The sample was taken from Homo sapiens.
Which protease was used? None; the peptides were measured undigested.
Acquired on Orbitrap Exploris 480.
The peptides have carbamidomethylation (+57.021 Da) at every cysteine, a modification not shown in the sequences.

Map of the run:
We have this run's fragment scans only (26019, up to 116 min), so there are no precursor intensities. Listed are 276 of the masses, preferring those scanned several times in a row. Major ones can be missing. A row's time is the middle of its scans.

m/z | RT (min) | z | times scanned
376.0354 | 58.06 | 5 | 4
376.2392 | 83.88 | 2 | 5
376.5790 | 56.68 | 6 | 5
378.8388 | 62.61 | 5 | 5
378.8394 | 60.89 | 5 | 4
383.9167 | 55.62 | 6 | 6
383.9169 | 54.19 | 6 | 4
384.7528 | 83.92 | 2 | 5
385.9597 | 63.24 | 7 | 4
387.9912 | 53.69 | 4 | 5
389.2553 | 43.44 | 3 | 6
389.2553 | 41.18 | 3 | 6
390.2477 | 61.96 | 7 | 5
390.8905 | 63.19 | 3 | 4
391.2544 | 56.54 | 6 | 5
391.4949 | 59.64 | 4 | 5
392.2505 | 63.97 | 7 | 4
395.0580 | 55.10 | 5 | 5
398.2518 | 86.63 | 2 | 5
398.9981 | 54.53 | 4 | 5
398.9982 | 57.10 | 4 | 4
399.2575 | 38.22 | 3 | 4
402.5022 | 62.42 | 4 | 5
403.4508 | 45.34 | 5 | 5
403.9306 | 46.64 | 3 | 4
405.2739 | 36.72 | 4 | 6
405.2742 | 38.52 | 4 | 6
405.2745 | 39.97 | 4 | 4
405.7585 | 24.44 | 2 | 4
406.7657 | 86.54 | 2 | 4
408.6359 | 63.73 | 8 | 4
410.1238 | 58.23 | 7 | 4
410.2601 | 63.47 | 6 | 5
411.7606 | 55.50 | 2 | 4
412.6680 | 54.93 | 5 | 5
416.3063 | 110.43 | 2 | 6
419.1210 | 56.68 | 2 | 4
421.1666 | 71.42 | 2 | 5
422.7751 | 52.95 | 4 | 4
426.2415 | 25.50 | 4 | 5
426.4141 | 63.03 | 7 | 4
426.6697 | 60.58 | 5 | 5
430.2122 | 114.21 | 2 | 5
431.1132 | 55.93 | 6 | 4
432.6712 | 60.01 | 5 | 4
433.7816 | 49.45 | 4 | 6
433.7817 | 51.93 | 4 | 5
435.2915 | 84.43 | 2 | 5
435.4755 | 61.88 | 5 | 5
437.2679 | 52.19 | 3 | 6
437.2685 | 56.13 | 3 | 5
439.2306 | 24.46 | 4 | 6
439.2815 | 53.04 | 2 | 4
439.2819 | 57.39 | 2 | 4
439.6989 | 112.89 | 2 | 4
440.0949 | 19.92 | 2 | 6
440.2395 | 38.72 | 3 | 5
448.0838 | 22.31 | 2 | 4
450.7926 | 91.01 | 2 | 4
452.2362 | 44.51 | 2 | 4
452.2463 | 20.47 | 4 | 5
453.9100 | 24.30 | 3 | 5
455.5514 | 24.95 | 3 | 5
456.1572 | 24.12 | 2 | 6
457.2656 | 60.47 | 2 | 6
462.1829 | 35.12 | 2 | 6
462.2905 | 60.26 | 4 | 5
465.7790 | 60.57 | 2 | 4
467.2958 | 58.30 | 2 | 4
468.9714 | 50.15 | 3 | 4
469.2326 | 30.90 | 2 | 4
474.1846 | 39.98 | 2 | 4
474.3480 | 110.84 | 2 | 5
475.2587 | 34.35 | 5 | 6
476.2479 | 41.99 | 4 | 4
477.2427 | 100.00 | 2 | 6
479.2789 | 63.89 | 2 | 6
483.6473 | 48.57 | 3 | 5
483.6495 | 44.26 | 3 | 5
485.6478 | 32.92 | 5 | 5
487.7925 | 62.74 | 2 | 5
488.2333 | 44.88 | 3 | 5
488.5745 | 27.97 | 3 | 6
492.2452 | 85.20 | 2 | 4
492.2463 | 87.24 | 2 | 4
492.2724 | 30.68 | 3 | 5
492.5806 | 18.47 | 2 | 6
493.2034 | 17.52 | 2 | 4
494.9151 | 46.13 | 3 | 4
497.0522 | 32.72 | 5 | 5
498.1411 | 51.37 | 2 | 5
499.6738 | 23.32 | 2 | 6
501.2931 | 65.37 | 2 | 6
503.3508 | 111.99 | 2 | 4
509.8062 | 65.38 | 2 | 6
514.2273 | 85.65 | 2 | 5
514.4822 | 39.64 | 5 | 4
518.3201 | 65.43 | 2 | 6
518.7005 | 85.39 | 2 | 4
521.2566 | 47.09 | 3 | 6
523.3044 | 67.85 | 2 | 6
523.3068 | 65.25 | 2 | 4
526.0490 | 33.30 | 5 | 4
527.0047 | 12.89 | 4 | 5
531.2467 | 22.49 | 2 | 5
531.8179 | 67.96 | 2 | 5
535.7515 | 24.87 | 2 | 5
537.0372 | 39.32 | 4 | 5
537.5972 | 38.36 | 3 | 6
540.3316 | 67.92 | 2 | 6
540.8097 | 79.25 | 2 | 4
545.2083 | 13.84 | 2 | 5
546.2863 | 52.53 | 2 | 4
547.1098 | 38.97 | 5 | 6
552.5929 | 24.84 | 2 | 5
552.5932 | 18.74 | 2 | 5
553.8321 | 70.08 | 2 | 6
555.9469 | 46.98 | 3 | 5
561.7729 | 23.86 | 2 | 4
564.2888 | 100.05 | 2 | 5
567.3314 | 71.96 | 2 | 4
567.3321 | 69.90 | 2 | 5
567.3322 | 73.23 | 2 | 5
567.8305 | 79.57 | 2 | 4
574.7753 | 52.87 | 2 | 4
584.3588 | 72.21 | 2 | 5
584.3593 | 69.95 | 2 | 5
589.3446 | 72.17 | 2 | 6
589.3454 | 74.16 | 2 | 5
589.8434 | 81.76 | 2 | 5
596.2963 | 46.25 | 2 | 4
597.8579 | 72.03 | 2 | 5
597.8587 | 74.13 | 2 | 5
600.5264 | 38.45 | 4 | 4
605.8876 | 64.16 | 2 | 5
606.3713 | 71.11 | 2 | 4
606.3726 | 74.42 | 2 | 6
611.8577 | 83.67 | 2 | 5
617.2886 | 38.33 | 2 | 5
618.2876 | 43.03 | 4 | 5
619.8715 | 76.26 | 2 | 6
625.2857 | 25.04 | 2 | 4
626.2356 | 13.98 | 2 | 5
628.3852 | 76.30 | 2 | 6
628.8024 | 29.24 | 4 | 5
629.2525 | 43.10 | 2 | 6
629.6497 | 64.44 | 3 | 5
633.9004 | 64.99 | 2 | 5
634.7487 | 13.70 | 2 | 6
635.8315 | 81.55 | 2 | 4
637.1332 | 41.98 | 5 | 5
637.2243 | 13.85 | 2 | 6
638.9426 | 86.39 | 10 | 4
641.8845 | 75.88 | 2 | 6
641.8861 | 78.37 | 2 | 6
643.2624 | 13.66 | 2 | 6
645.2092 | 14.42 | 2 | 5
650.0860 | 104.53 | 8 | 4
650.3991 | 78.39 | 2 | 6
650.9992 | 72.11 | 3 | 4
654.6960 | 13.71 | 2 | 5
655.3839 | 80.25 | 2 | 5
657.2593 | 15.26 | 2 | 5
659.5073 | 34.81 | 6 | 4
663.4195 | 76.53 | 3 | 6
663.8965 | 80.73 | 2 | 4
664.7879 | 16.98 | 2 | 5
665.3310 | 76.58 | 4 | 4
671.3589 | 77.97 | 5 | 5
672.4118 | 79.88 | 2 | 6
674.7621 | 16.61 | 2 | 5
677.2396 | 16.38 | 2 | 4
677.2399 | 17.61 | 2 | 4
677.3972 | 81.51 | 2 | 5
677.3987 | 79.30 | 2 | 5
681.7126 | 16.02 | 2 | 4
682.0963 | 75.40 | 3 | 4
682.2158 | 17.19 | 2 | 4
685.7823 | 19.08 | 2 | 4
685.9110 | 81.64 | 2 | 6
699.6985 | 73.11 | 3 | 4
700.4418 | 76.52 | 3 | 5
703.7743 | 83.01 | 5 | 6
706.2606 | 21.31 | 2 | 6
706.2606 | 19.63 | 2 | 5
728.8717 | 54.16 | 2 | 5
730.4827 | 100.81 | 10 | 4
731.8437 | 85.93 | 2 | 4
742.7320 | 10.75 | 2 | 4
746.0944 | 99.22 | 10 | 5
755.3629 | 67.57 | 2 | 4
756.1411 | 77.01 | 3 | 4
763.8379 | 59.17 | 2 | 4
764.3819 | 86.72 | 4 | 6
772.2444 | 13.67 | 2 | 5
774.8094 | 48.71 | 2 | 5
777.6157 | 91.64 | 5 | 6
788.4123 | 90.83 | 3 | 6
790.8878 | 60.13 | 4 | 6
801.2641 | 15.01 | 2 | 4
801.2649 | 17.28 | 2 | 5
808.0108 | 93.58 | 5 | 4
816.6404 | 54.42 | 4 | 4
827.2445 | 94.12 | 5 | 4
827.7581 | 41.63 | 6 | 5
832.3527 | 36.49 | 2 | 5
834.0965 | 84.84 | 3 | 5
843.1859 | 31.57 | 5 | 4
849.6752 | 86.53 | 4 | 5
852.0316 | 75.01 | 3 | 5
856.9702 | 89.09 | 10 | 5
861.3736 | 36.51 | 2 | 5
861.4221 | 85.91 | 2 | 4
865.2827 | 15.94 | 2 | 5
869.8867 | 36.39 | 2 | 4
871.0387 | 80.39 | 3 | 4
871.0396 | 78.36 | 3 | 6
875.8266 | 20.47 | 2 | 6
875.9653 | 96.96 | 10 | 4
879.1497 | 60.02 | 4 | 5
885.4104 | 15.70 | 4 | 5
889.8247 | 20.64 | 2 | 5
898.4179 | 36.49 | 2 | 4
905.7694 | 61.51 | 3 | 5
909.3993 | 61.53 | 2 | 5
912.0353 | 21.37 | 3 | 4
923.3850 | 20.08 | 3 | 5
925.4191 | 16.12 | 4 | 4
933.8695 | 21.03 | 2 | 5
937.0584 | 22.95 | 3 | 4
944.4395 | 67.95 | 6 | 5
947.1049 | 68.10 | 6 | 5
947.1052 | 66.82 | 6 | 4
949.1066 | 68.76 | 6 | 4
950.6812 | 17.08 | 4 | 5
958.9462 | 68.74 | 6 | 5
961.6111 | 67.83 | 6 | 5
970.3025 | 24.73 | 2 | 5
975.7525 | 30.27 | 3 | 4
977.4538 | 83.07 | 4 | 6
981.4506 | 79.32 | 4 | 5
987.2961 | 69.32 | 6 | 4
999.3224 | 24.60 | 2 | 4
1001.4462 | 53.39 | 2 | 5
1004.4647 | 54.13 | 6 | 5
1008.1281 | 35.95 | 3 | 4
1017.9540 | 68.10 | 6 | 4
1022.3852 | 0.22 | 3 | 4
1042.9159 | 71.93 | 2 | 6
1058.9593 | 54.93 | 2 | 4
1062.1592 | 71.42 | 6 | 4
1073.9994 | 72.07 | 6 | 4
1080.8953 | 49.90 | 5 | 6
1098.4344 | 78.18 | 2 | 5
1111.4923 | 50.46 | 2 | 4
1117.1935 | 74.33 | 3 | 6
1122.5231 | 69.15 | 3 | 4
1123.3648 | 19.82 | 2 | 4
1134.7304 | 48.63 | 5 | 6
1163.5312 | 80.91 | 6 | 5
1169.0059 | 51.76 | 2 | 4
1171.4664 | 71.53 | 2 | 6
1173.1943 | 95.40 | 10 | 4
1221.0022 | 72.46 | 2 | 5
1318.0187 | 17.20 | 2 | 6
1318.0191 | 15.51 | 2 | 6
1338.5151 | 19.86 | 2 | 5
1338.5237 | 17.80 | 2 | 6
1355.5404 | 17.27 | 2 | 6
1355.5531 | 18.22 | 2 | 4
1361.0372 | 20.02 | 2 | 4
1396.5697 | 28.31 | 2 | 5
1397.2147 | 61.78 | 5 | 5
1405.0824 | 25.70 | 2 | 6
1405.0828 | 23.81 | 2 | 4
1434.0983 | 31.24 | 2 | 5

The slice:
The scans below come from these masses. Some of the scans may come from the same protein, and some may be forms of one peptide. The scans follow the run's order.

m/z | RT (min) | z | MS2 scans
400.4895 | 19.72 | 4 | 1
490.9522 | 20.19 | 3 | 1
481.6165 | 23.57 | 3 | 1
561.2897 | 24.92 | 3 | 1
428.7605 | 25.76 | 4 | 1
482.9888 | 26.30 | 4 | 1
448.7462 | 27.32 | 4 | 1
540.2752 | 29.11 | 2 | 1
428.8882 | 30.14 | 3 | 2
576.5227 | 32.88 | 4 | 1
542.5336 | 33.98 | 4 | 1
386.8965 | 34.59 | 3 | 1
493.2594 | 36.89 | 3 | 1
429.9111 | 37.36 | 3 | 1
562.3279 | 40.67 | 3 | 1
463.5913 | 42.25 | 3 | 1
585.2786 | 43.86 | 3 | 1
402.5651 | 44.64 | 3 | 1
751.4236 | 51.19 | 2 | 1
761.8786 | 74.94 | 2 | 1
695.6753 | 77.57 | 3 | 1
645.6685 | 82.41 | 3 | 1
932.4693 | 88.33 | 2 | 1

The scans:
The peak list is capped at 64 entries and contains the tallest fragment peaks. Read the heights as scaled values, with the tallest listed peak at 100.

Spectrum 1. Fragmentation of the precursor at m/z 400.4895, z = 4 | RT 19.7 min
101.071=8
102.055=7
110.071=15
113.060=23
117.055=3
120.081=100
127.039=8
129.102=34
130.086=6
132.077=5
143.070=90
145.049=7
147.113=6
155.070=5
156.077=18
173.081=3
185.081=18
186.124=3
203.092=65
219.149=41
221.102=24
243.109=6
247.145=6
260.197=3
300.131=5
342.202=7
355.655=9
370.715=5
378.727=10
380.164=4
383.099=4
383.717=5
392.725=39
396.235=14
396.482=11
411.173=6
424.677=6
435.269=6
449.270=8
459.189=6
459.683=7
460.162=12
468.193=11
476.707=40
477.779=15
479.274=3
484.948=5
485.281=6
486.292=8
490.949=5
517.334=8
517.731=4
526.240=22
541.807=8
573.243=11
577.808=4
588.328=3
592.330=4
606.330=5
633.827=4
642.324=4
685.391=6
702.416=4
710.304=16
Interpreted peaks: 147.113 [y1] | 260.197 [y2] | 517.334 [y4] | 702.416 [y6] | 342.202 [b5²⁺] | 392.725 [b6²⁺] | 449.270 [b7²⁺] | 477.779 [b8²⁺] | 541.807 [b9²⁺] | 606.330 [b10²⁺] | 484.948 [b12³⁺] | 129.102 [y1-H2O] | 130.086 [y1-NH3] | 685.391 [y6-NH3] | 383.717 [b6-H2O²⁺] | 396.235 [precursor-NH3⁴⁺] | 101.071 [immonium Q] | 102.055 [immonium E] | 396.482 [precursor-NH3⁴⁺ 13C] | 485.281 [b12³⁺ 13C]
Sequence: RRQLETLGQEKLK (0.99)
From: Keratin, type II cytoskeletal 8 (KRT8, P05787) (or a close relative)

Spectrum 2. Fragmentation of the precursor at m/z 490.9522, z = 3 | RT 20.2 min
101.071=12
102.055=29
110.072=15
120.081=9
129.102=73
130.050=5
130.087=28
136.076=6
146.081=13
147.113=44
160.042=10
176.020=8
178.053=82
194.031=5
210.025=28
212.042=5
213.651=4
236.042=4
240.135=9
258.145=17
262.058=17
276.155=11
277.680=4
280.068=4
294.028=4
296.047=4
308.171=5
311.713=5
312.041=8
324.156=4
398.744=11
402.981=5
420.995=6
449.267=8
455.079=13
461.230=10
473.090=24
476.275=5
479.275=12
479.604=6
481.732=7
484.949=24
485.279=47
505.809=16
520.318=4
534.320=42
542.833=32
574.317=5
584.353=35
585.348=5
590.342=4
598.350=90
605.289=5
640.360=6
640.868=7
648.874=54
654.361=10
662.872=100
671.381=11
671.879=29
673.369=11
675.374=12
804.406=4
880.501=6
Interpreted peaks: 147.113 [y1] | 276.155 [y2] | 461.230 [y4] | 574.317 [y5] | 675.374 [y6] | 804.406 [y7] | 213.651 [b3²⁺] | 277.680 [b4²⁺] | 398.744 [b6²⁺] | 449.267 [b7²⁺] | 505.809 [b8²⁺] | 534.320 [b9²⁺] | 598.350 [b10²⁺] | 662.872 [b11²⁺] | 129.102 [y1-H2O] | 130.087 [y1-NH3] | 258.145 [y2-H2O] | 880.501 [b7-NH3] | 654.361 [b11-NH3²⁺] | 484.949 [precursor-H2O³⁺] | 485.279 [precursor-NH3³⁺] | 101.071 [immonium Q] | 102.055 [immonium E]
Sequence: LRRQLETLGQEK (0.99)
From: Keratin, type II cytoskeletal 8 (KRT8, P05787) (or a close relative)

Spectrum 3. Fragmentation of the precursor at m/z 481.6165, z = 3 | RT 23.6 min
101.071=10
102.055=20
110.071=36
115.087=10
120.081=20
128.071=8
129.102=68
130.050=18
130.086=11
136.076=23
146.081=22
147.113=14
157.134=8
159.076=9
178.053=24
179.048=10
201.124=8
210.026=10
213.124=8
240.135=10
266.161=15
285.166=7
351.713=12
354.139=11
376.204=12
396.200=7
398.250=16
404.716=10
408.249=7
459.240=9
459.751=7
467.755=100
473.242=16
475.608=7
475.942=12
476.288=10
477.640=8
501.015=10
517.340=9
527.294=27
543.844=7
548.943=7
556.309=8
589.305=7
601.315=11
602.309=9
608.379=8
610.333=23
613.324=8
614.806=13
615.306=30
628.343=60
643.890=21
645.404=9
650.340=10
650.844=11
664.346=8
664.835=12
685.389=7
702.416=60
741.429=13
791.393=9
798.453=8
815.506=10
Relative to scan 1, the neutral mass is about 156.10 Da lighter. Recurring here: that scan's y1, y4 and y6.
Interpreted peaks: 147.113 [y1] | 517.340 [y4] | 645.404 [y5] | 702.416 [y6] | 351.713 [y6²⁺] | 815.506 [y7] | 408.249 [y7²⁺] | 285.166 [b2] | 398.250 [b3] | 527.294 [b4] | 628.343 [b5] | 741.429 [b6] | 798.453 [b7] | 129.102 [y1-H2O] | 130.086 [y1-NH3] | 685.389 [y6-NH3] | 610.333 [b5-H2O] | 475.608 [precursor-H2O³⁺] | 475.942 [precursor-NH3³⁺] | 101.071 [immonium Q] | 102.055 [immonium E]
Sequence: RQLETLGQEKLK (0.99)
From: Keratin, type II cytoskeletal 8 (KRT8, P05787) (or a close relative)

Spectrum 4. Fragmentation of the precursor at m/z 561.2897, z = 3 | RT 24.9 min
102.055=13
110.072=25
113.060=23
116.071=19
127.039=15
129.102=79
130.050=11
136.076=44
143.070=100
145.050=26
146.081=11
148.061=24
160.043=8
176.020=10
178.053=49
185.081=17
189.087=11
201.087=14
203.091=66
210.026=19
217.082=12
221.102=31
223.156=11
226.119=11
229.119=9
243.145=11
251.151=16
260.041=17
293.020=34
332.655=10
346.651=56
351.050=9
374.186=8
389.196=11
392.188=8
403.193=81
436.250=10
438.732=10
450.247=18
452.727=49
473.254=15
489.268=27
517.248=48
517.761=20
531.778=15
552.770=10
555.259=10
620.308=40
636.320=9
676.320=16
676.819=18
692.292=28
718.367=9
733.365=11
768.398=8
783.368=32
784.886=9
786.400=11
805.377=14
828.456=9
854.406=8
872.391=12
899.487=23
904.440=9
Interpreted peaks: 148.061 [y1] | 489.268 [y4] | 620.308 [y5] | 783.368 [y6] | 392.188 [y6²⁺] | 854.406 [y7] | 784.886 [y13²⁺] | 899.487 [b8] | 450.247 [b8²⁺] | 531.778 [b9²⁺] | 718.367 [b12²⁺] | 130.050 [y1-H2O] | 229.119 [y2-H2O] | 374.186 [internal MNK] | 473.254 [internal MNKV] | 102.055 [immonium E] | 136.076 [immonium Y]
Sequence: IKKDVDEAYMNKVE (0.99)
From: Keratin, type II cytoskeletal 8 (KRT8, P05787) (or a close relative)

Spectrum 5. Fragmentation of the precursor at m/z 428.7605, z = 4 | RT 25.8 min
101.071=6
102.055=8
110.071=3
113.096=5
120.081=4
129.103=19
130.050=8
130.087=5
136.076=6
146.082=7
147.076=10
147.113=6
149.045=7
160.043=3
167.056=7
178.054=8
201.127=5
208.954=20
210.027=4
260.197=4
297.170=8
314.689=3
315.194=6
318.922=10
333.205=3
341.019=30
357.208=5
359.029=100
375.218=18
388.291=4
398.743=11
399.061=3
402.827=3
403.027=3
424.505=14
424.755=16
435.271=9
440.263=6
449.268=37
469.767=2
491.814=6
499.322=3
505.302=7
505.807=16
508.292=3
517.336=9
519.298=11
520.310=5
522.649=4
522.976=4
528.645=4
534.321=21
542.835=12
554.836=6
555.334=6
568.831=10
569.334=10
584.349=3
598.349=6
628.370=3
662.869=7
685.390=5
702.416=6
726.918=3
Compared with scan 1, the neutral mass is about 113.08 Da heavier. Shared peaks include that scan's y1, y2, y4 and y6. Moved by the same mass, divided by the ion's charge: scan 1's b5²⁺ to 398.743 (b6²⁺ here), b6²⁺ to 449.268 (b7²⁺ here), b7²⁺ to 505.807 (b8²⁺ here), b8²⁺ to 534.321 (b9²⁺ here), b9²⁺ to 598.349 (b10²⁺ here).
Interpreted peaks: 147.113 [y1] | 260.197 [y2] | 388.291 [y3] | 517.336 [y4] | 702.416 [y6] | 398.743 [b6²⁺] | 449.268 [b7²⁺] | 505.807 [b8²⁺] | 534.321 [b9²⁺] | 598.349 [b10²⁺] | 662.869 [b11²⁺] | 726.918 [b12²⁺] | 522.649 [b13³⁺] | 129.103 [y1-H2O] | 130.087 [y1-NH3] | 499.322 [y4-H2O] | 628.370 [y5-NH3] | 314.689 [y5-NH3²⁺] | 685.390 [y6-NH3] | 440.263 [b7-H2O²⁺] | 424.505 [precursor-NH3⁴⁺] | 101.071 [immonium Q] | 102.055 [immonium E] | 424.755 [precursor-NH3⁴⁺ 13C]
Sequence: LRRQLETLGQEKLK (0.99)
From: Keratin, type II cytoskeletal 8 (KRT8, P05787) (or a close relative)

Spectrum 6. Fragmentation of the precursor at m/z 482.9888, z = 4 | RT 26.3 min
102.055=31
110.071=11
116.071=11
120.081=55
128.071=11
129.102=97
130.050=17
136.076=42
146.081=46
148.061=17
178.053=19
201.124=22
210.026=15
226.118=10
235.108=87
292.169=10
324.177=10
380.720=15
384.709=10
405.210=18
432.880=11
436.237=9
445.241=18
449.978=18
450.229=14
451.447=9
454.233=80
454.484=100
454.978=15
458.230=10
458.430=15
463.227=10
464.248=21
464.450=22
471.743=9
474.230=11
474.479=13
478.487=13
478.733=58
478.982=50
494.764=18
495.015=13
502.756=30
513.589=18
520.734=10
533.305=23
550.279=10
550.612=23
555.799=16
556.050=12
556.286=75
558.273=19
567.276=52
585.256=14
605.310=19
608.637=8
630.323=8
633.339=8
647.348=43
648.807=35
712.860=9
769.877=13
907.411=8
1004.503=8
Interpreted peaks: 148.061 [y1] | 405.210 [y3] | 533.305 [y4] | 647.348 [y5] | 324.177 [y5²⁺] | 380.720 [y6²⁺] | 445.241 [y7²⁺] | 1004.503 [y8] | 502.756 [y8²⁺] | 567.276 [y9²⁺] | 648.807 [y10²⁺] | 432.880 [y10³⁺] | 712.860 [y11²⁺] | 769.877 [y12²⁺] | 513.589 [y12³⁺] | 556.286 [y13³⁺] | 605.310 [y14³⁺] | 454.233 [y14⁴⁺] | 633.339 [b5] | 463.227 [b7²⁺] | 520.734 [b8²⁺] | 585.256 [b9²⁺] | 130.050 [y1-H2O] | 630.323 [y5-NH3] | 436.237 [y7-H2O²⁺] | 558.273 [y9-H2O²⁺] | 235.108 [a2] | 478.487 [precursor-H2O⁴⁺] | 478.733 [precursor-NH3⁴⁺] | 292.169 [internal KY] | 102.055 [immonium E] | 120.081 [immonium F] | 136.076 [immonium Y] | 454.484 [y14⁴⁺ 13C] | 478.982 [precursor-NH3⁴⁺ 13C]
Sequence: DFKNKYEDEINKRTE (0.99)
From: Keratin, type II cytoskeletal 8 (KRT8, P05787) (or a close relative)

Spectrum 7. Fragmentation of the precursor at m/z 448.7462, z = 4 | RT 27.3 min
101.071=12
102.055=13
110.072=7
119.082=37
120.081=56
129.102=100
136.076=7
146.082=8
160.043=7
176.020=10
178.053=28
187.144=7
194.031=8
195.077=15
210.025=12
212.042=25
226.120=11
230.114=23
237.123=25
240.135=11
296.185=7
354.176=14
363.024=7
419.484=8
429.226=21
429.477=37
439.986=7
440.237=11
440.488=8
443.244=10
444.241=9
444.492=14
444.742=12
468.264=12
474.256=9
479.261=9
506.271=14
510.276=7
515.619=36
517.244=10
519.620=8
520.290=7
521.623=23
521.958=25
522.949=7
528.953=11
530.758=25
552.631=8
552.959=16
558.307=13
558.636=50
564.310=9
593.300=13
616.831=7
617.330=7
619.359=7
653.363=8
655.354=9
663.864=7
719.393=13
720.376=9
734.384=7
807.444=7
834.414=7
Interpreted peaks: 237.123 [y2] | 479.261 [y4] | 240.135 [y4²⁺] | 593.300 [y5] | 807.444 [y7] | 468.264 [y8²⁺] | 653.363 [y11²⁺] | 521.623 [y13³⁺] | 564.310 [y14³⁺] | 230.114 [b2] | 429.226 [b7²⁺] | 444.241 [precursor-H2O⁴⁺] | 444.492 [precursor-NH3⁴⁺] | 101.071 [immonium Q] | 102.055 [immonium E] | 120.081 [immonium F] | 444.742 [precursor-NH3⁴⁺ 13C] | 521.958 [y13³⁺ 13C]
Sequence: TQEKEQIKTLNNKFA (0.99)
From: Keratin, type II cytoskeletal 8 (KRT8, P05787) (or a close relative)

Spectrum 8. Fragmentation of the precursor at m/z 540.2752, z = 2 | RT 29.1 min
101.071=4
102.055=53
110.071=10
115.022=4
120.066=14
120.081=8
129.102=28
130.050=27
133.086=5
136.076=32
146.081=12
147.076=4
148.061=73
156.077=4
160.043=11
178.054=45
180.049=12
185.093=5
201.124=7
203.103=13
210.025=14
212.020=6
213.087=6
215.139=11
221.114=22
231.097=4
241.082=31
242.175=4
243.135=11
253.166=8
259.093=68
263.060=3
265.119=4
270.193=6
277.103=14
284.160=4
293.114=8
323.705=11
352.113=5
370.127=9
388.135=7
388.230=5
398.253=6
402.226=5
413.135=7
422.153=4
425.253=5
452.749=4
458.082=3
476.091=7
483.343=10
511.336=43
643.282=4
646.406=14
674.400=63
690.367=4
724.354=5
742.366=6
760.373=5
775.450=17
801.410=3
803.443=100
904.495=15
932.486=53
Interpreted peaks: 148.061 [y1] | 277.103 [y2] | 270.193 [b2] | 398.253 [b3] | 511.336 [b4] | 674.400 [b5] | 803.443 [b6] | 402.226 [b6²⁺] | 932.486 [b7] | 130.050 [y1-H2O] | 259.093 [y2-H2O] | 388.135 [y3-H2O] | 253.166 [b2-NH3] | 483.343 [a4] | 646.406 [a5] | 775.450 [a6] | 904.495 [a7] | 265.119 [internal YE-CO] | 293.114 [internal YE] | 101.071 [immonium Q] | 102.055 [immonium E] | 136.076 [immonium Y]
Sequence: LRQLYEEE (0.99)
From: Keratin, type II cytoskeletal 8 (KRT8, P05787) (or a close relative)

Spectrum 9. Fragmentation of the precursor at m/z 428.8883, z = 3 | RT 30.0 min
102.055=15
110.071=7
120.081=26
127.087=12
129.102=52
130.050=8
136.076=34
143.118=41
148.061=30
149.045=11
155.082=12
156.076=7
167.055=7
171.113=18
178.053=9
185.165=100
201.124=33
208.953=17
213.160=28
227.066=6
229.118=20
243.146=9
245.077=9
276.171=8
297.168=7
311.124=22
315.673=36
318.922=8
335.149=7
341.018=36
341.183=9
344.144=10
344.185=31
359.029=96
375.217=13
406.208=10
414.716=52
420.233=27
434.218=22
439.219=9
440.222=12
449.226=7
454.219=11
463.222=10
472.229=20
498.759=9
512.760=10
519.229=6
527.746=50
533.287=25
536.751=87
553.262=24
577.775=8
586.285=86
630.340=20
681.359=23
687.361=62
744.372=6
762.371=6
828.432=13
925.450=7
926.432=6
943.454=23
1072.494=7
Interpreted peaks: 148.061 [y1] | 311.124 [y2] | 439.219 [y3] | 553.262 [y4] | 681.359 [y5] | 341.183 [y5²⁺] | 828.432 [y6] | 414.716 [y6²⁺] | 943.454 [y7] | 472.229 [y7²⁺] | 1072.494 [y8] | 536.751 [y8²⁺] | 586.285 [y9²⁺] | 213.160 [b2] | 130.050 [y1-H2O] | 406.208 [y6-NH3²⁺] | 925.450 [y7-H2O] | 926.432 [y7-NH3] | 463.222 [y7-H2O²⁺] | 527.746 [y8-H2O²⁺] | 577.775 [y9-NH3²⁺] | 185.165 [a2] | 201.124 [internal VE-CO] | 227.066 [internal ED-H2O] | 229.118 [internal VE] | 243.146 [internal KN] | 245.077 [internal ED] | 276.171 [internal FK] | 344.144 [internal VED] | 102.055 [immonium E] | 120.081 [immonium F] | 136.076 [immonium Y]
Sequence: LVEDFKNKYE (0.99)
From: Keratin, type II cytoskeletal 8 (KRT8, P05787) (or a close relative)

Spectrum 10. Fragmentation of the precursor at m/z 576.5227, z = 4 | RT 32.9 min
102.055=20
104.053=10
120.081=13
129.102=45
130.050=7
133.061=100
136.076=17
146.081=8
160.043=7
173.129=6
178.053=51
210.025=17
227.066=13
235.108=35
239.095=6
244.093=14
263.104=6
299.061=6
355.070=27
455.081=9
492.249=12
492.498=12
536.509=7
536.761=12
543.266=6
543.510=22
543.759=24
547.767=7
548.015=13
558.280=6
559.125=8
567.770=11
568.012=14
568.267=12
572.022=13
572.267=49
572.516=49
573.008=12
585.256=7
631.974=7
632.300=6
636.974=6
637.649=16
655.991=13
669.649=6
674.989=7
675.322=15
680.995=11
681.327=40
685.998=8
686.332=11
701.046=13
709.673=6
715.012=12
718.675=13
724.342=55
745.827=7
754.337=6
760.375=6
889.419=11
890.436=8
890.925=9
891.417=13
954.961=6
Compared with scan 6, the neutral mass is about 374.14 Da heavier. Recurring here: scan 6's b9²⁺. Moved by the same mass, divided by the ion's charge: that scan's y7²⁺ to 632.300 (y10²⁺ here), y9²⁺ to 754.337 (y12²⁺ here), y13³⁺ to 680.995 (y16³⁺ here), y14⁴⁺ to 547.767 (y17⁴⁺ here).
Interpreted peaks: 133.061 [y1] | 632.300 [y10²⁺] | 754.337 [y12²⁺] | 680.995 [y16³⁺] | 547.767 [y17⁴⁺] | 263.104 [b2] | 585.256 [b9²⁺] | 637.649 [b15³⁺] | 681.327 [b16³⁺] | 724.342 [b17³⁺] | 244.093 [y2-H2O] | 889.419 [y7-H2O] | 745.827 [y12-NH3²⁺] | 890.925 [y14-H2O²⁺] | 891.417 [y14-NH3²⁺] | 235.108 [a2] | 572.022 [precursor-H2O⁴⁺] | 572.267 [precursor-NH3⁴⁺] | 102.055 [immonium E] | 104.053 [immonium M] | 120.081 [immonium F] | 136.076 [immonium Y] | 548.015 [y17⁴⁺ 13C] | 572.516 [precursor-NH3⁴⁺ 13C]
Sequence: DFKNKYEDEINKRTEMEN (0.90)
From: Keratin, type II cytoskeletal 8 (KRT8, P05787) (or a close relative)

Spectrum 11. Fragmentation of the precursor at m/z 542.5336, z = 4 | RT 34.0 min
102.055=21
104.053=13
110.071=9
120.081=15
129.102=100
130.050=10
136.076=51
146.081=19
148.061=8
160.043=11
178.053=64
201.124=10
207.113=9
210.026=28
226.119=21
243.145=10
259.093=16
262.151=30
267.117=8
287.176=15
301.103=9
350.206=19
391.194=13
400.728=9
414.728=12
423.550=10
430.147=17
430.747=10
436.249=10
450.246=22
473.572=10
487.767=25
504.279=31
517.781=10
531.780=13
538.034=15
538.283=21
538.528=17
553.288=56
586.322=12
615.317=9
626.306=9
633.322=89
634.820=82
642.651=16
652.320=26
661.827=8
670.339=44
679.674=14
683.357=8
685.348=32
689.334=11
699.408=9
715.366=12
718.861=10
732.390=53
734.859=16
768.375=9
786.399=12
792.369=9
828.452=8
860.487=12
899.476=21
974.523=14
Relative to scan 4, this peptide measures about 485.26 Da heavier. The peaks in common include scan 4's b8²⁺ and b9²⁺. Shifted by that mass, divided by the ion's charge: that scan's y1 to 633.322 (y5 here), y4 to 974.523 (y8 here), y6²⁺ to 634.820 (y10²⁺ here).
Interpreted peaks: 262.151 [y2] | 391.194 [y3] | 504.279 [y4] | 633.322 [y5] | 732.390 [y6] | 860.487 [y7] | 430.747 [y7²⁺] | 974.523 [y8] | 487.767 [y8²⁺] | 553.288 [y9²⁺] | 634.820 [y10²⁺] | 423.550 [y10³⁺] | 670.339 [y11²⁺] | 734.859 [y12²⁺] | 792.369 [y13²⁺] | 642.651 [y16³⁺] | 685.348 [y17³⁺] | 699.408 [b6] | 350.206 [b6²⁺] | 828.452 [b7] | 414.728 [b7²⁺] | 450.246 [b8²⁺] | 531.780 [b9²⁺] | 615.317 [y5-H2O] | 715.366 [y6-NH3] | 626.306 [y10-NH3²⁺] | 661.827 [y11-NH3²⁺] | 538.034 [precursor-H2O⁴⁺] | 538.283 [precursor-NH3⁴⁺] | 243.145 [internal NK] | 102.055 [immonium E] | 104.053 [immonium M] | 136.076 [immonium Y]
Sequence: IKKDVDEAYMNKVELESR (0.99)
From: Keratin, type II cytoskeletal 8 (KRT8, P05787) (or a close relative)

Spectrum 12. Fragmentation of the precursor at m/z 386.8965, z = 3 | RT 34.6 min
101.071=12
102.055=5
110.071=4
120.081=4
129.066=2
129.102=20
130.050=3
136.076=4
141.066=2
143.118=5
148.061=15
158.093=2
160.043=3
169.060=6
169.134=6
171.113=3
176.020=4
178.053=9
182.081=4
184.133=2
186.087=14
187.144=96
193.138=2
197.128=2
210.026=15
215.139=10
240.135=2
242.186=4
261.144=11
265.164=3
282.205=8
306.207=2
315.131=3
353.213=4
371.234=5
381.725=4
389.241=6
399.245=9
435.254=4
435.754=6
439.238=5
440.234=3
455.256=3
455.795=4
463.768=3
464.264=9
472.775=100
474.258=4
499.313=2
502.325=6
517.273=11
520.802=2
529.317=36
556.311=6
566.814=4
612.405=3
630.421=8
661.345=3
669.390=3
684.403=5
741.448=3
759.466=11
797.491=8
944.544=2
Interpreted peaks: 148.061 [y1] | 261.144 [y2] | 389.241 [y3] | 502.325 [y4] | 630.421 [y5] | 759.466 [y6] | 944.544 [y8] | 472.775 [y8²⁺] | 529.317 [y9²⁺] | 353.213 [y9³⁺] | 215.139 [b2] | 130.050 [y1-H2O] | 371.234 [y3-H2O] | 612.405 [y5-H2O] | 741.448 [y6-H2O] | 435.254 [y7-H2O²⁺] | 435.754 [y7-NH3²⁺] | 463.768 [y8-H2O²⁺] | 464.264 [y8-NH3²⁺] | 520.802 [y9-NH3²⁺] | 197.128 [b2-H2O] | 187.144 [a2] | 143.118 [internal LG-CO] | 158.093 [internal GQ-CO] | 171.113 [internal LG] | 186.087 [internal GQ] | 242.186 [internal KL] | 315.131 [internal GQE] | 101.071 [immonium Q] | 102.055 [immonium E]
Sequence: TLGQEKLKLE (0.99)
From: Keratin, type II cytoskeletal 8 (KRT8, P05787) (or a close relative)

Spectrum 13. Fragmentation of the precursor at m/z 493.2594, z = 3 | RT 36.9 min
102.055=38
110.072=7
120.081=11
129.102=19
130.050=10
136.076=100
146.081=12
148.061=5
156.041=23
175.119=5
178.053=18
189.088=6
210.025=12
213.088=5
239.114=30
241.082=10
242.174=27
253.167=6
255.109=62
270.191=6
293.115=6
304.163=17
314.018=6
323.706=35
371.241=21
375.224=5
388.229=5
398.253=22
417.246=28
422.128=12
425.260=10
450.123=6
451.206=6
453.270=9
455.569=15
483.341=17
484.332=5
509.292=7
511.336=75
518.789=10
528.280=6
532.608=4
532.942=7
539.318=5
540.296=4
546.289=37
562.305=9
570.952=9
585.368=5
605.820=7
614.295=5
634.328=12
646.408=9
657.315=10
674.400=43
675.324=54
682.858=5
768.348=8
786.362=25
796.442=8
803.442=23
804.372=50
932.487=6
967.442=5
Compared with scan 8, the neutral mass is about 398.22 Da heavier. Recurring here: that scan's b2, b3, b4, b5, b6, b7 and y1.
Interpreted peaks: 148.061 [y1] | 304.163 [y2] | 417.246 [y3] | 546.289 [y4] | 804.372 [y6] | 967.442 [y7] | 455.569 [y10³⁺] | 270.191 [b2] | 398.253 [b3] | 511.336 [b4] | 674.400 [b5] | 803.442 [b6] | 932.487 [b7] | 130.050 [y1-H2O] | 528.280 [y4-H2O] | 657.315 [y5-H2O] | 786.362 [y6-H2O] | 253.167 [b2-NH3] | 483.341 [a4] | 646.408 [a5] | 293.115 [internal YE] | 102.055 [immonium E] | 136.076 [immonium Y]
Sequence: LRQLYEEEIRE (0.99)
From: Keratin, type II cytoskeletal 8 (KRT8, P05787) (or a close relative)

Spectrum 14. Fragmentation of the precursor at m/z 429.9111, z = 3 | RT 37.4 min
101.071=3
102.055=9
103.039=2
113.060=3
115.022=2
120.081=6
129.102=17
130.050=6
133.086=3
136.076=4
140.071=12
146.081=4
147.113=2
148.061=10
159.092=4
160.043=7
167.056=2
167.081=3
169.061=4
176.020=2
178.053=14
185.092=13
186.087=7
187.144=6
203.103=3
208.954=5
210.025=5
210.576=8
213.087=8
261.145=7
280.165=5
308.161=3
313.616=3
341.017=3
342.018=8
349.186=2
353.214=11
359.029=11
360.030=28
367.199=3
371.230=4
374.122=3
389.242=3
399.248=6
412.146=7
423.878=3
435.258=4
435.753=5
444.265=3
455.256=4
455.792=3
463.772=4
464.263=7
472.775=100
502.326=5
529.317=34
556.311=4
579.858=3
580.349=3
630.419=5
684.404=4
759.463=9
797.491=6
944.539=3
Compared with scan 12, the neutral mass is about 129.04 Da heavier. The peaks in common include that scan's y3, y4, y5, y6, y8, y8²⁺, y9²⁺ and y9³⁺.
Interpreted peaks: 148.061 [y1] | 261.145 [y2] | 389.242 [y3] | 502.326 [y4] | 630.419 [y5] | 759.463 [y6] | 444.265 [y7²⁺] | 944.539 [y8] | 472.775 [y8²⁺] | 529.317 [y9²⁺] | 353.214 [y9³⁺] | 130.050 [y1-H2O] | 371.230 [y3-H2O] | 435.258 [y7-H2O²⁺] | 435.753 [y7-NH3²⁺] | 463.772 [y8-H2O²⁺] | 464.263 [y8-NH3²⁺] | 213.087 [b2-H2O] | 102.055 [a1] | 203.103 [a2] | 186.087 [internal GQ] | 101.071 [immonium Q]
Sequence: ETLGQEKLKLE (0.99)
From: Keratin, type II cytoskeletal 8 (KRT8, P05787) (or a close relative)

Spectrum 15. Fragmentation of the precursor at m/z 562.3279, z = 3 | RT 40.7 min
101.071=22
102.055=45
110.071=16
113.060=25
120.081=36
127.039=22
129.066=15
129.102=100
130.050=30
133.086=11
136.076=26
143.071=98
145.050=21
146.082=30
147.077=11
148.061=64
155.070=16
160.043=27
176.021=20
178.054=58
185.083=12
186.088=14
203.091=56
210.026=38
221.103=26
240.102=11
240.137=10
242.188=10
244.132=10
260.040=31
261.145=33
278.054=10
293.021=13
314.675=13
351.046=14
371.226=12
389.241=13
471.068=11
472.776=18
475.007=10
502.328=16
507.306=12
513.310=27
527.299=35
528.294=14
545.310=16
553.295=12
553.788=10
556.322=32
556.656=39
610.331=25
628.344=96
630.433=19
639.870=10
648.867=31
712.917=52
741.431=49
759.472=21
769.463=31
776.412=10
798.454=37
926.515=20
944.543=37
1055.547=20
Against scan 3, this peptide measures about 242.13 Da heavier. The peaks in common include scan 3's b4, b5, b6 and b7. Moved by the same mass, divided by the ion's charge: scan 3's y1 to 389.241 (y3 here), y4 to 759.472 (y6 here), y6 to 944.543 (y8 here), y6²⁺ to 472.776 (y8²⁺ here).
Interpreted peaks: 148.061 [y1] | 261.145 [y2] | 389.241 [y3] | 502.328 [y4] | 759.472 [y6] | 944.543 [y8] | 472.776 [y8²⁺] | 527.299 [b4] | 628.344 [b5] | 314.675 [b5²⁺] | 741.431 [b6] | 798.454 [b7] | 926.515 [b8] | 1055.547 [b9] | 648.867 [b11²⁺] | 712.917 [b12²⁺] | 769.463 [b13²⁺] | 130.050 [y1-H2O] | 371.226 [y3-H2O] | 610.331 [b5-H2O] | 639.870 [b11-H2O²⁺] | 556.322 [precursor-H2O³⁺] | 556.656 [precursor-NH3³⁺] | 186.088 [internal GQ] | 242.188 [internal KL] | 101.071 [immonium Q] | 102.055 [immonium E]
Sequence: RQLETLGQEKLKLE (0.99)
From: Keratin, type II cytoskeletal 8 (KRT8, P05787) (or a close relative)

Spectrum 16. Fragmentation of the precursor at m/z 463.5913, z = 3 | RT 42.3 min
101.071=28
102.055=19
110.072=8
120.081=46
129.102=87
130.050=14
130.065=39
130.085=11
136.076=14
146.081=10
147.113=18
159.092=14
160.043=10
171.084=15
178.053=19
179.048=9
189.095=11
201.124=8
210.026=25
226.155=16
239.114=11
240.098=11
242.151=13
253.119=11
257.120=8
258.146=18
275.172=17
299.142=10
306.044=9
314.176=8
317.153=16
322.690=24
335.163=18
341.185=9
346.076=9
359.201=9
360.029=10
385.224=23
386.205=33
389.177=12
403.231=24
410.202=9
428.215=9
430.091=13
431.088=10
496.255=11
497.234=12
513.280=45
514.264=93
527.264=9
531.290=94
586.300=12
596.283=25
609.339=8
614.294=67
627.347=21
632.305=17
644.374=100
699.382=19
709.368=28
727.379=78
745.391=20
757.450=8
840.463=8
Interpreted peaks: 147.113 [y1] | 275.172 [y2] | 403.231 [y3] | 531.290 [y4] | 644.374 [y5] | 322.690 [y5²⁺] | 632.305 [b5] | 745.391 [b6] | 129.102 [y1-H2O] | 130.085 [y1-NH3] | 258.146 [y2-NH3] | 386.205 [y3-NH3] | 513.280 [y4-H2O] | 514.264 [y4-NH3] | 627.347 [y5-NH3] | 314.176 [y5-NH3²⁺] | 341.185 [b3-H2O] | 527.264 [b4-H2O] | 614.294 [b5-H2O] | 727.379 [b6-H2O] | 840.463 [b7-H2O] | 102.055 [a1] | 201.124 [internal SL] | 242.151 [internal LQ] | 101.071 [immonium Q] | 159.092 [immonium W]
Sequence: ETKWSLLQQQK (0.99)
From: Keratin, type II cytoskeletal 8 (KRT8, P05787) (or a close relative)

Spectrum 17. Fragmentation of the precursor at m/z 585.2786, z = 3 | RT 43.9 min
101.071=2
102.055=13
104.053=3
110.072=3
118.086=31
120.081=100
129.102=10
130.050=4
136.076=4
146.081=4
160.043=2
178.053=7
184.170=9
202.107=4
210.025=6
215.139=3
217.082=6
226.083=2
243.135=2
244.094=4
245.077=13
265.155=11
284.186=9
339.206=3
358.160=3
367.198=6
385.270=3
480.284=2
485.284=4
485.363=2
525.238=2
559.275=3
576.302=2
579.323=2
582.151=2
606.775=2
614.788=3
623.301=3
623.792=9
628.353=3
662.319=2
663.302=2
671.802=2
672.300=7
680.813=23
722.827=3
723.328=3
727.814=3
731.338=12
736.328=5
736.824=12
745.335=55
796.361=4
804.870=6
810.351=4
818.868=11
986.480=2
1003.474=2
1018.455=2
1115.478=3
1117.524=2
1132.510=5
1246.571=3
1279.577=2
Interpreted peaks: 118.086 [y1] | 265.155 [y2] | 245.077 [b2] | 358.160 [b3] | 1117.524 [b9] | 559.275 [b9²⁺] | 1246.571 [b10] | 623.792 [b10²⁺] | 680.813 [b11²⁺] | 745.335 [b12²⁺] | 818.868 [b13²⁺] | 614.788 [b10-H2O²⁺] | 671.802 [b11-H2O²⁺] | 672.300 [b11-NH3²⁺] | 736.328 [b12-H2O²⁺] | 736.824 [b12-NH3²⁺] | 810.351 [b13-NH3²⁺] | 217.082 [a2] | 215.139 [internal EI-CO] | 226.083 [internal EN-H2O] | 243.135 [internal EI] | 244.094 [internal EN] | 102.055 [immonium E] | 104.053 [immonium M] | 120.081 [immonium F]
Sequence: DEINKRTEMENEFV (0.90)
From: Keratin, type II cytoskeletal 8 (KRT8, P05787) (or a close relative)

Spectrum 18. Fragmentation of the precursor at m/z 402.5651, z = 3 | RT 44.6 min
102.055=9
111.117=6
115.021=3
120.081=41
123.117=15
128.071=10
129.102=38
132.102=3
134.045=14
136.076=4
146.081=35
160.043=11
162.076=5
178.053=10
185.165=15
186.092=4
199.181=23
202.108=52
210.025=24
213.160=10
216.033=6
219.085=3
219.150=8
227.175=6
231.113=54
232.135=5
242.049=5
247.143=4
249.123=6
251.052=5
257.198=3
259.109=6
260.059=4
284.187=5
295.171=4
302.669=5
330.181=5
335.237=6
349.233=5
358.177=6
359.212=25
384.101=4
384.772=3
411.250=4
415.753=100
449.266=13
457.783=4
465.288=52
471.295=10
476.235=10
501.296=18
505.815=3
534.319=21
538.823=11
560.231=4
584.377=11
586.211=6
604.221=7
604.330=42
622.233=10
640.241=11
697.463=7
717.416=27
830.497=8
Interpreted peaks: 134.045 [y1] | 476.235 [y4] | 604.330 [y5] | 302.669 [y5²⁺] | 717.416 [y6] | 359.212 [y6²⁺] | 830.497 [y7] | 415.753 [y7²⁺] | 465.288 [y8²⁺] | 538.823 [y9²⁺] | 259.109 [b2-H2O] | 358.177 [b3-H2O] | 102.055 [a1] | 249.123 [a2] | 185.165 [internal VL-CO] | 199.181 [internal LI-CO] | 213.160 [internal VL] | 219.150 [internal FV-CO] | 227.175 [internal LI] | 247.143 [internal FV] | 257.198 [internal KK] | 471.295 [internal KKDV] | 120.081 [immonium F]
Sequence: EFVLIKKDVD (0.99)
From: Keratin, type II cytoskeletal 8 (KRT8, P05787) (or a close relative)

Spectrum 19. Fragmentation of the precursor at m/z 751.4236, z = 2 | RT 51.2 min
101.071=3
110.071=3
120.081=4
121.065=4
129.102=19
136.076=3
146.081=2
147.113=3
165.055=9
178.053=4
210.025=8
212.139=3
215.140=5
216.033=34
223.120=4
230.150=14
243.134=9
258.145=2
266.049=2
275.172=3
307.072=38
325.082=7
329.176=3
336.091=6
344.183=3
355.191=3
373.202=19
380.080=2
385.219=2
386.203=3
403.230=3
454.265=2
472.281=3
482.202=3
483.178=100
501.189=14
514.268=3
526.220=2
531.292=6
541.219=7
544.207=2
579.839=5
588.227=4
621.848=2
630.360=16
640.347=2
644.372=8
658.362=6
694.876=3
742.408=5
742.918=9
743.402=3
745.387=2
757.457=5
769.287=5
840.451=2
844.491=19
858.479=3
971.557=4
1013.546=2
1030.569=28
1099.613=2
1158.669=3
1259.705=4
Compared with scan 16, the neutral mass is about 113.08 Da heavier. Recurring here: that scan's y1, y2, y3, y4 and y5. Shifted by that mass: that scan's b5 to 745.387 (b6 here), b6 to 858.479 (b7 here).
Interpreted peaks: 147.113 [y1] | 275.172 [y2] | 403.230 [y3] | 531.292 [y4] | 644.372 [y5] | 757.457 [y6] | 844.491 [y7] | 1030.569 [y8] | 1158.669 [y9] | 579.839 [y9²⁺] | 1259.705 [y10] | 630.360 [y10²⁺] | 694.876 [y11²⁺] | 243.134 [b2] | 344.183 [b3] | 472.281 [b4] | 658.362 [b5] | 745.387 [b6] | 373.202 [b6²⁺] | 858.479 [b7] | 971.557 [b8] | 1099.613 [b9] | 129.102 [y1-H2O] | 258.145 [y2-NH3] | 385.219 [y3-H2O] | 386.203 [y3-NH3] | 514.268 [y4-NH3] | 1013.546 [y8-NH3] | 621.848 [y10-NH3²⁺] | 454.265 [b4-H2O] | 640.347 [b5-H2O] | 840.451 [b7-H2O] | 215.140 [a2] | 742.408 [precursor-H2O²⁺] | 742.918 [precursor-NH3²⁺] | 101.071 [immonium Q]
Sequence: LETKWSLLQQQK (0.99)
From: Keratin, type II cytoskeletal 8 (KRT8, P05787) (or a close relative)

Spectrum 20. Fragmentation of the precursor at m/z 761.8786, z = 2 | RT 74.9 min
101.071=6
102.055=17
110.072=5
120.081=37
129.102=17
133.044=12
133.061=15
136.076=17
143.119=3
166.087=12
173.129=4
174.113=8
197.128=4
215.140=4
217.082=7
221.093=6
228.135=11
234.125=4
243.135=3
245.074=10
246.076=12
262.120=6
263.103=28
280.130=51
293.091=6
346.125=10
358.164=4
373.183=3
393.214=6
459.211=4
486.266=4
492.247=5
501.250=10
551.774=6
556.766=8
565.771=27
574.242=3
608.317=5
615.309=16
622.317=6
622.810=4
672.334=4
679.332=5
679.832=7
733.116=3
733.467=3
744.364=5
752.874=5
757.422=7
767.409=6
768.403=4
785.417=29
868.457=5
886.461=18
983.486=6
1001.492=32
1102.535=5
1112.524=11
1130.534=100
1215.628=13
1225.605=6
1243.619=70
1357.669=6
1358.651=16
Interpreted peaks: 166.087 [y1] | 280.130 [y2] | 393.214 [y3] | 217.082 [b2] | 373.183 [b3] | 486.266 [b4] | 615.309 [b5] | 672.334 [b6] | 785.417 [b7] | 886.461 [b8] | 1001.492 [b9] | 501.250 [b9²⁺] | 1130.534 [b10] | 565.771 [b10²⁺] | 1243.619 [b11] | 622.317 [b11²⁺] | 1357.669 [b12] | 679.332 [b12²⁺] | 262.120 [y2-H2O] | 263.103 [y2-NH3] | 767.409 [b7-H2O] | 868.457 [b8-H2O] | 983.486 [b9-H2O] | 492.247 [b9-H2O²⁺] | 1112.524 [b10-H2O] | 556.766 [b10-H2O²⁺] | 1225.605 [b11-H2O] | 102.055 [a1] | 757.422 [a7] | 1102.535 [a10] | 1215.628 [a11] | 752.874 [precursor-H2O²⁺] | 197.128 [internal LT-H2O] | 215.140 [internal LT] | 228.135 [internal IN] | 243.135 [internal LE] | 346.125 [internal TDE] | 358.164 [internal DEI] | 459.211 [internal LTDE] | 120.081 [immonium F] | 679.832 [b12²⁺ 13C]
Sequence: ESRLEGLTDEINF (0.99)
From: Keratin, type II cytoskeletal 8 (KRT8, P05787) (or a close relative)

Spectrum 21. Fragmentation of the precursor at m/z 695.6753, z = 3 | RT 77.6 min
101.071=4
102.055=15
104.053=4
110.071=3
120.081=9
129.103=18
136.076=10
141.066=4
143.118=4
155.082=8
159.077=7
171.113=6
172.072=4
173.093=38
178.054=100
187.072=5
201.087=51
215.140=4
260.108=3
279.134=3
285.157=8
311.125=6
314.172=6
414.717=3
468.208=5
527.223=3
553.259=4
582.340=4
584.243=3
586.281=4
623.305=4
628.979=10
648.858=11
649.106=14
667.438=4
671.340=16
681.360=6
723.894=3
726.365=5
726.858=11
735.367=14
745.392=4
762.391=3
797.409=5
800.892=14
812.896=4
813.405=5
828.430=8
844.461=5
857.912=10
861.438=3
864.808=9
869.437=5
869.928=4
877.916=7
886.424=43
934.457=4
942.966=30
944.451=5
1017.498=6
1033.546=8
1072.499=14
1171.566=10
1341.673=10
Against scan 9, the neutral mass is about 800.36 Da heavier. The peaks in common include scan 9's y2, y4, y5, y6, y6²⁺ and y8.
Interpreted peaks: 311.125 [y2] | 553.259 [y4] | 681.360 [y5] | 828.430 [y6] | 414.717 [y6²⁺] | 1072.499 [y8] | 1171.566 [y9] | 1341.673 [y11] | 671.340 [y11²⁺] | 735.367 [y12²⁺] | 800.892 [y13²⁺] | 857.912 [y14²⁺] | 886.424 [y15²⁺] | 942.966 [y16²⁺] | 628.979 [y16³⁺] | 201.087 [b2] | 314.172 [b3] | 726.365 [y12-H2O²⁺] | 726.858 [y12-NH3²⁺] | 877.916 [y15-NH3²⁺] | 934.457 [y16-NH3²⁺] | 468.208 [b5-NH3] | 173.093 [a2] | 143.118 [internal LG-CO] | 171.113 [internal LG] | 172.072 [internal GN] | 260.108 [internal MQ] | 285.157 [internal LGN] | 101.071 [immonium Q] | 102.055 [immonium E] | 104.053 [immonium M] | 120.081 [immonium F] | 136.076 [immonium Y]
Sequence: AELGNMQGLVEDFKNKYE (0.99)
From: Keratin, type II cytoskeletal 8 (KRT8, P05787) (or a close relative)

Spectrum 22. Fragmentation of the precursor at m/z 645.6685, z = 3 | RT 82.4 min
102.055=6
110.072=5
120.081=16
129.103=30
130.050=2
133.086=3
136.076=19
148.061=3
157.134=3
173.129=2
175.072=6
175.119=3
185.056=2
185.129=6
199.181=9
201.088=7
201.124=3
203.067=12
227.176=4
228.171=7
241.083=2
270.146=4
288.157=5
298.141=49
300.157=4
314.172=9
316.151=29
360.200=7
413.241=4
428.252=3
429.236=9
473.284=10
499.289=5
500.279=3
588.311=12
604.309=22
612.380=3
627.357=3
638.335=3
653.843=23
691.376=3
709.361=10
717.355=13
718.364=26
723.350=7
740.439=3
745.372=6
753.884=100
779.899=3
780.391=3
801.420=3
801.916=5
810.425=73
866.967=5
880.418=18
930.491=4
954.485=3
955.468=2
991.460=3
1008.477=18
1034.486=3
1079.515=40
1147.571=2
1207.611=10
Interpreted peaks: 175.119 [y1] | 360.200 [y3] | 473.284 [y4] | 588.311 [y5] | 717.355 [y6] | 880.418 [y7] | 1008.477 [y8] | 1079.515 [y9] | 1207.611 [y10] | 604.309 [y10²⁺] | 653.843 [y11²⁺] | 718.364 [y12²⁺] | 753.884 [y13²⁺] | 810.425 [y14²⁺] | 866.967 [y15²⁺] | 203.067 [b2] | 316.151 [b3] | 429.236 [b4] | 991.460 [y8-NH3] | 709.361 [y12-H2O²⁺] | 745.372 [y13-NH3²⁺] | 801.420 [y14-H2O²⁺] | 801.916 [y14-NH3²⁺] | 185.056 [b2-H2O] | 298.141 [b3-H2O] | 723.350 [b13-NH3²⁺] | 175.072 [a2] | 288.157 [a3] | 157.134 [internal IA-CO] | 173.129 [internal SI-CO] | 185.129 [internal IA] | 199.181 [internal II-CO] | 201.088 [internal AE] | 201.124 [internal SI] | 227.176 [internal II] | 228.171 [internal VK] | 300.157 [internal AEV] | 314.172 [internal IAE] | 413.241 [internal IAEV] | 428.252 [internal AEVK] | 102.055 [immonium E] | 136.076 [immonium Y]
Sequence: DSIIAEVKAQYEDIANR (0.99)
From: Keratin, type II cytoskeletal 8 (KRT8, P05787) (or a close relative)

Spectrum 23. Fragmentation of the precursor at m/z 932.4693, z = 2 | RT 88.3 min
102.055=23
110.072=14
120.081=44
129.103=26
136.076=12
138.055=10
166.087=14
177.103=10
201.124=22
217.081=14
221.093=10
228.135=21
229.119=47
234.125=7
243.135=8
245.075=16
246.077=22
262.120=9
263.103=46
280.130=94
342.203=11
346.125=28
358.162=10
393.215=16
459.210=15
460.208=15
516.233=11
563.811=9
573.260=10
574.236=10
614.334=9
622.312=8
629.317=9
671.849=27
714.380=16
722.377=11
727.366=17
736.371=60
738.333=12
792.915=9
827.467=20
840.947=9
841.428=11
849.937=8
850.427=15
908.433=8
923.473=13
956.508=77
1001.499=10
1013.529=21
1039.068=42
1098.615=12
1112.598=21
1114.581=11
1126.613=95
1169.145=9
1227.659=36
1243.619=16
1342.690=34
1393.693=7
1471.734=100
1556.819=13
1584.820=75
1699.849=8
Compared with scan 20, the neutral mass is about 341.18 Da heavier. The peaks in common include that scan's y1, y2 and y3. Shifted by that mass: scan 20's b3 to 714.380 (b6 here), b4 to 827.467 (b7 here), b5 to 956.508 (b8 here), b6 to 1013.529 (b9 here), b7 to 1126.613 (b10 here).
Interpreted peaks: 166.087 [y1] | 280.130 [y2] | 393.215 [y3] | 738.333 [y6] | 908.433 [y8] | 1393.693 [y12] | 229.119 [b2] | 342.203 [b3] | 714.380 [b6] | 827.467 [b7] | 956.508 [b8] | 1013.529 [b9] | 1126.613 [b10] | 563.811 [b10²⁺] | 1227.659 [b11] | 614.334 [b11²⁺] | 1342.690 [b12] | 671.849 [b12²⁺] | 1471.734 [b13] | 736.371 [b13²⁺] | 1584.820 [b14] | 792.915 [b14²⁺] | 849.937 [b15²⁺] | 262.120 [y2-H2O] | 263.103 [y2-NH3] | 727.366 [b13-H2O²⁺] | 841.428 [b15-NH3²⁺] | 201.124 [a2] | 1098.615 [a10] | 1556.819 [a14] | 923.473 [precursor-H2O²⁺] | 217.081 [internal ES] | 228.135 [internal IN] | 243.135 [internal EL] | 346.125 [internal TDE] | 358.162 [internal DEI] | 459.210 [internal ELES] | 102.055 [immonium E] | 120.081 [immonium F]
Sequence: VELESRLEGLTDEINF (0.99)
From: Keratin, type II cytoskeletal 8 (KRT8, P05787) (or a close relative)

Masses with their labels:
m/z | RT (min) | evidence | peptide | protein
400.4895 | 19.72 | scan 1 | RRQLETLGQEKLK | KRT8 (or a close relative)
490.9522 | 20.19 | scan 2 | LRRQLETLGQEK | KRT8 (or a close relative)
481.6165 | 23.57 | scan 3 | RQLETLGQEKLK | KRT8 (or a close relative)
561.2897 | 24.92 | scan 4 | IKKDVDEAYMNKVE | KRT8 (or a close relative)
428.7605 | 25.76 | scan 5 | LRRQLETLGQEKLK | KRT8 (or a close relative)
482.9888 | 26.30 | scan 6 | DFKNKYEDEINKRTE | KRT8 (or a close relative)
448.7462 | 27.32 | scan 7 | TQEKEQIKTLNNKFA | KRT8 (or a close relative)
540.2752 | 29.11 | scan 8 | LRQLYEEE | KRT8 (or a close relative)
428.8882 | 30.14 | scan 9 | LVEDFKNKYE | KRT8 (or a close relative)
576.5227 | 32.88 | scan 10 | DFKNKYEDEINKRTEMEN | KRT8 (or a close relative)
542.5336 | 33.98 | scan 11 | IKKDVDEAYMNKVELESR | KRT8 (or a close relative)
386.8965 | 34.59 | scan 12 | TLGQEKLKLE | KRT8 (or a close relative)
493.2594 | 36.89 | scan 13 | LRQLYEEEIRE | KRT8 (or a close relative)
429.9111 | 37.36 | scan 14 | ETLGQEKLKLE | KRT8 (or a close relative)
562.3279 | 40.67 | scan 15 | RQLETLGQEKLKLE | KRT8 (or a close relative)
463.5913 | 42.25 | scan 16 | ETKWSLLQQQK | KRT8 (or a close relative)
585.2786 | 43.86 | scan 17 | DEINKRTEMENEFV | KRT8 (or a close relative)
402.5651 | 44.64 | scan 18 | EFVLIKKDVD | KRT8 (or a close relative)
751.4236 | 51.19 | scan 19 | LETKWSLLQQQK | KRT8 (or a close relative)
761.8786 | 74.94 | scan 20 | ESRLEGLTDEINF | KRT8 (or a close relative)
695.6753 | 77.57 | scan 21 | AELGNMQGLVEDFKNKYE | KRT8 (or a close relative)
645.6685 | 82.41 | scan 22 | DSIIAEVKAQYEDIANR | KRT8 (or a close relative)
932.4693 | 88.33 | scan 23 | VELESRLEGLTDEINF | KRT8 (or a close relative)

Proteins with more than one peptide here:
- Scans 1, 2, 3, 4, 5, 6, 7, 8, 9, 10, 11, 12, 13, 14, 15, 16, 17, 18, 19, 20, 21, 22 and 23: 23 peptides of Keratin, type II cytoskeletal 8 (KRT8, P05787). These scans cover residues 89-103, 119-130, 147-234 and 257-273 of its 483 residues. 3 of the peptides could also come from a close relative.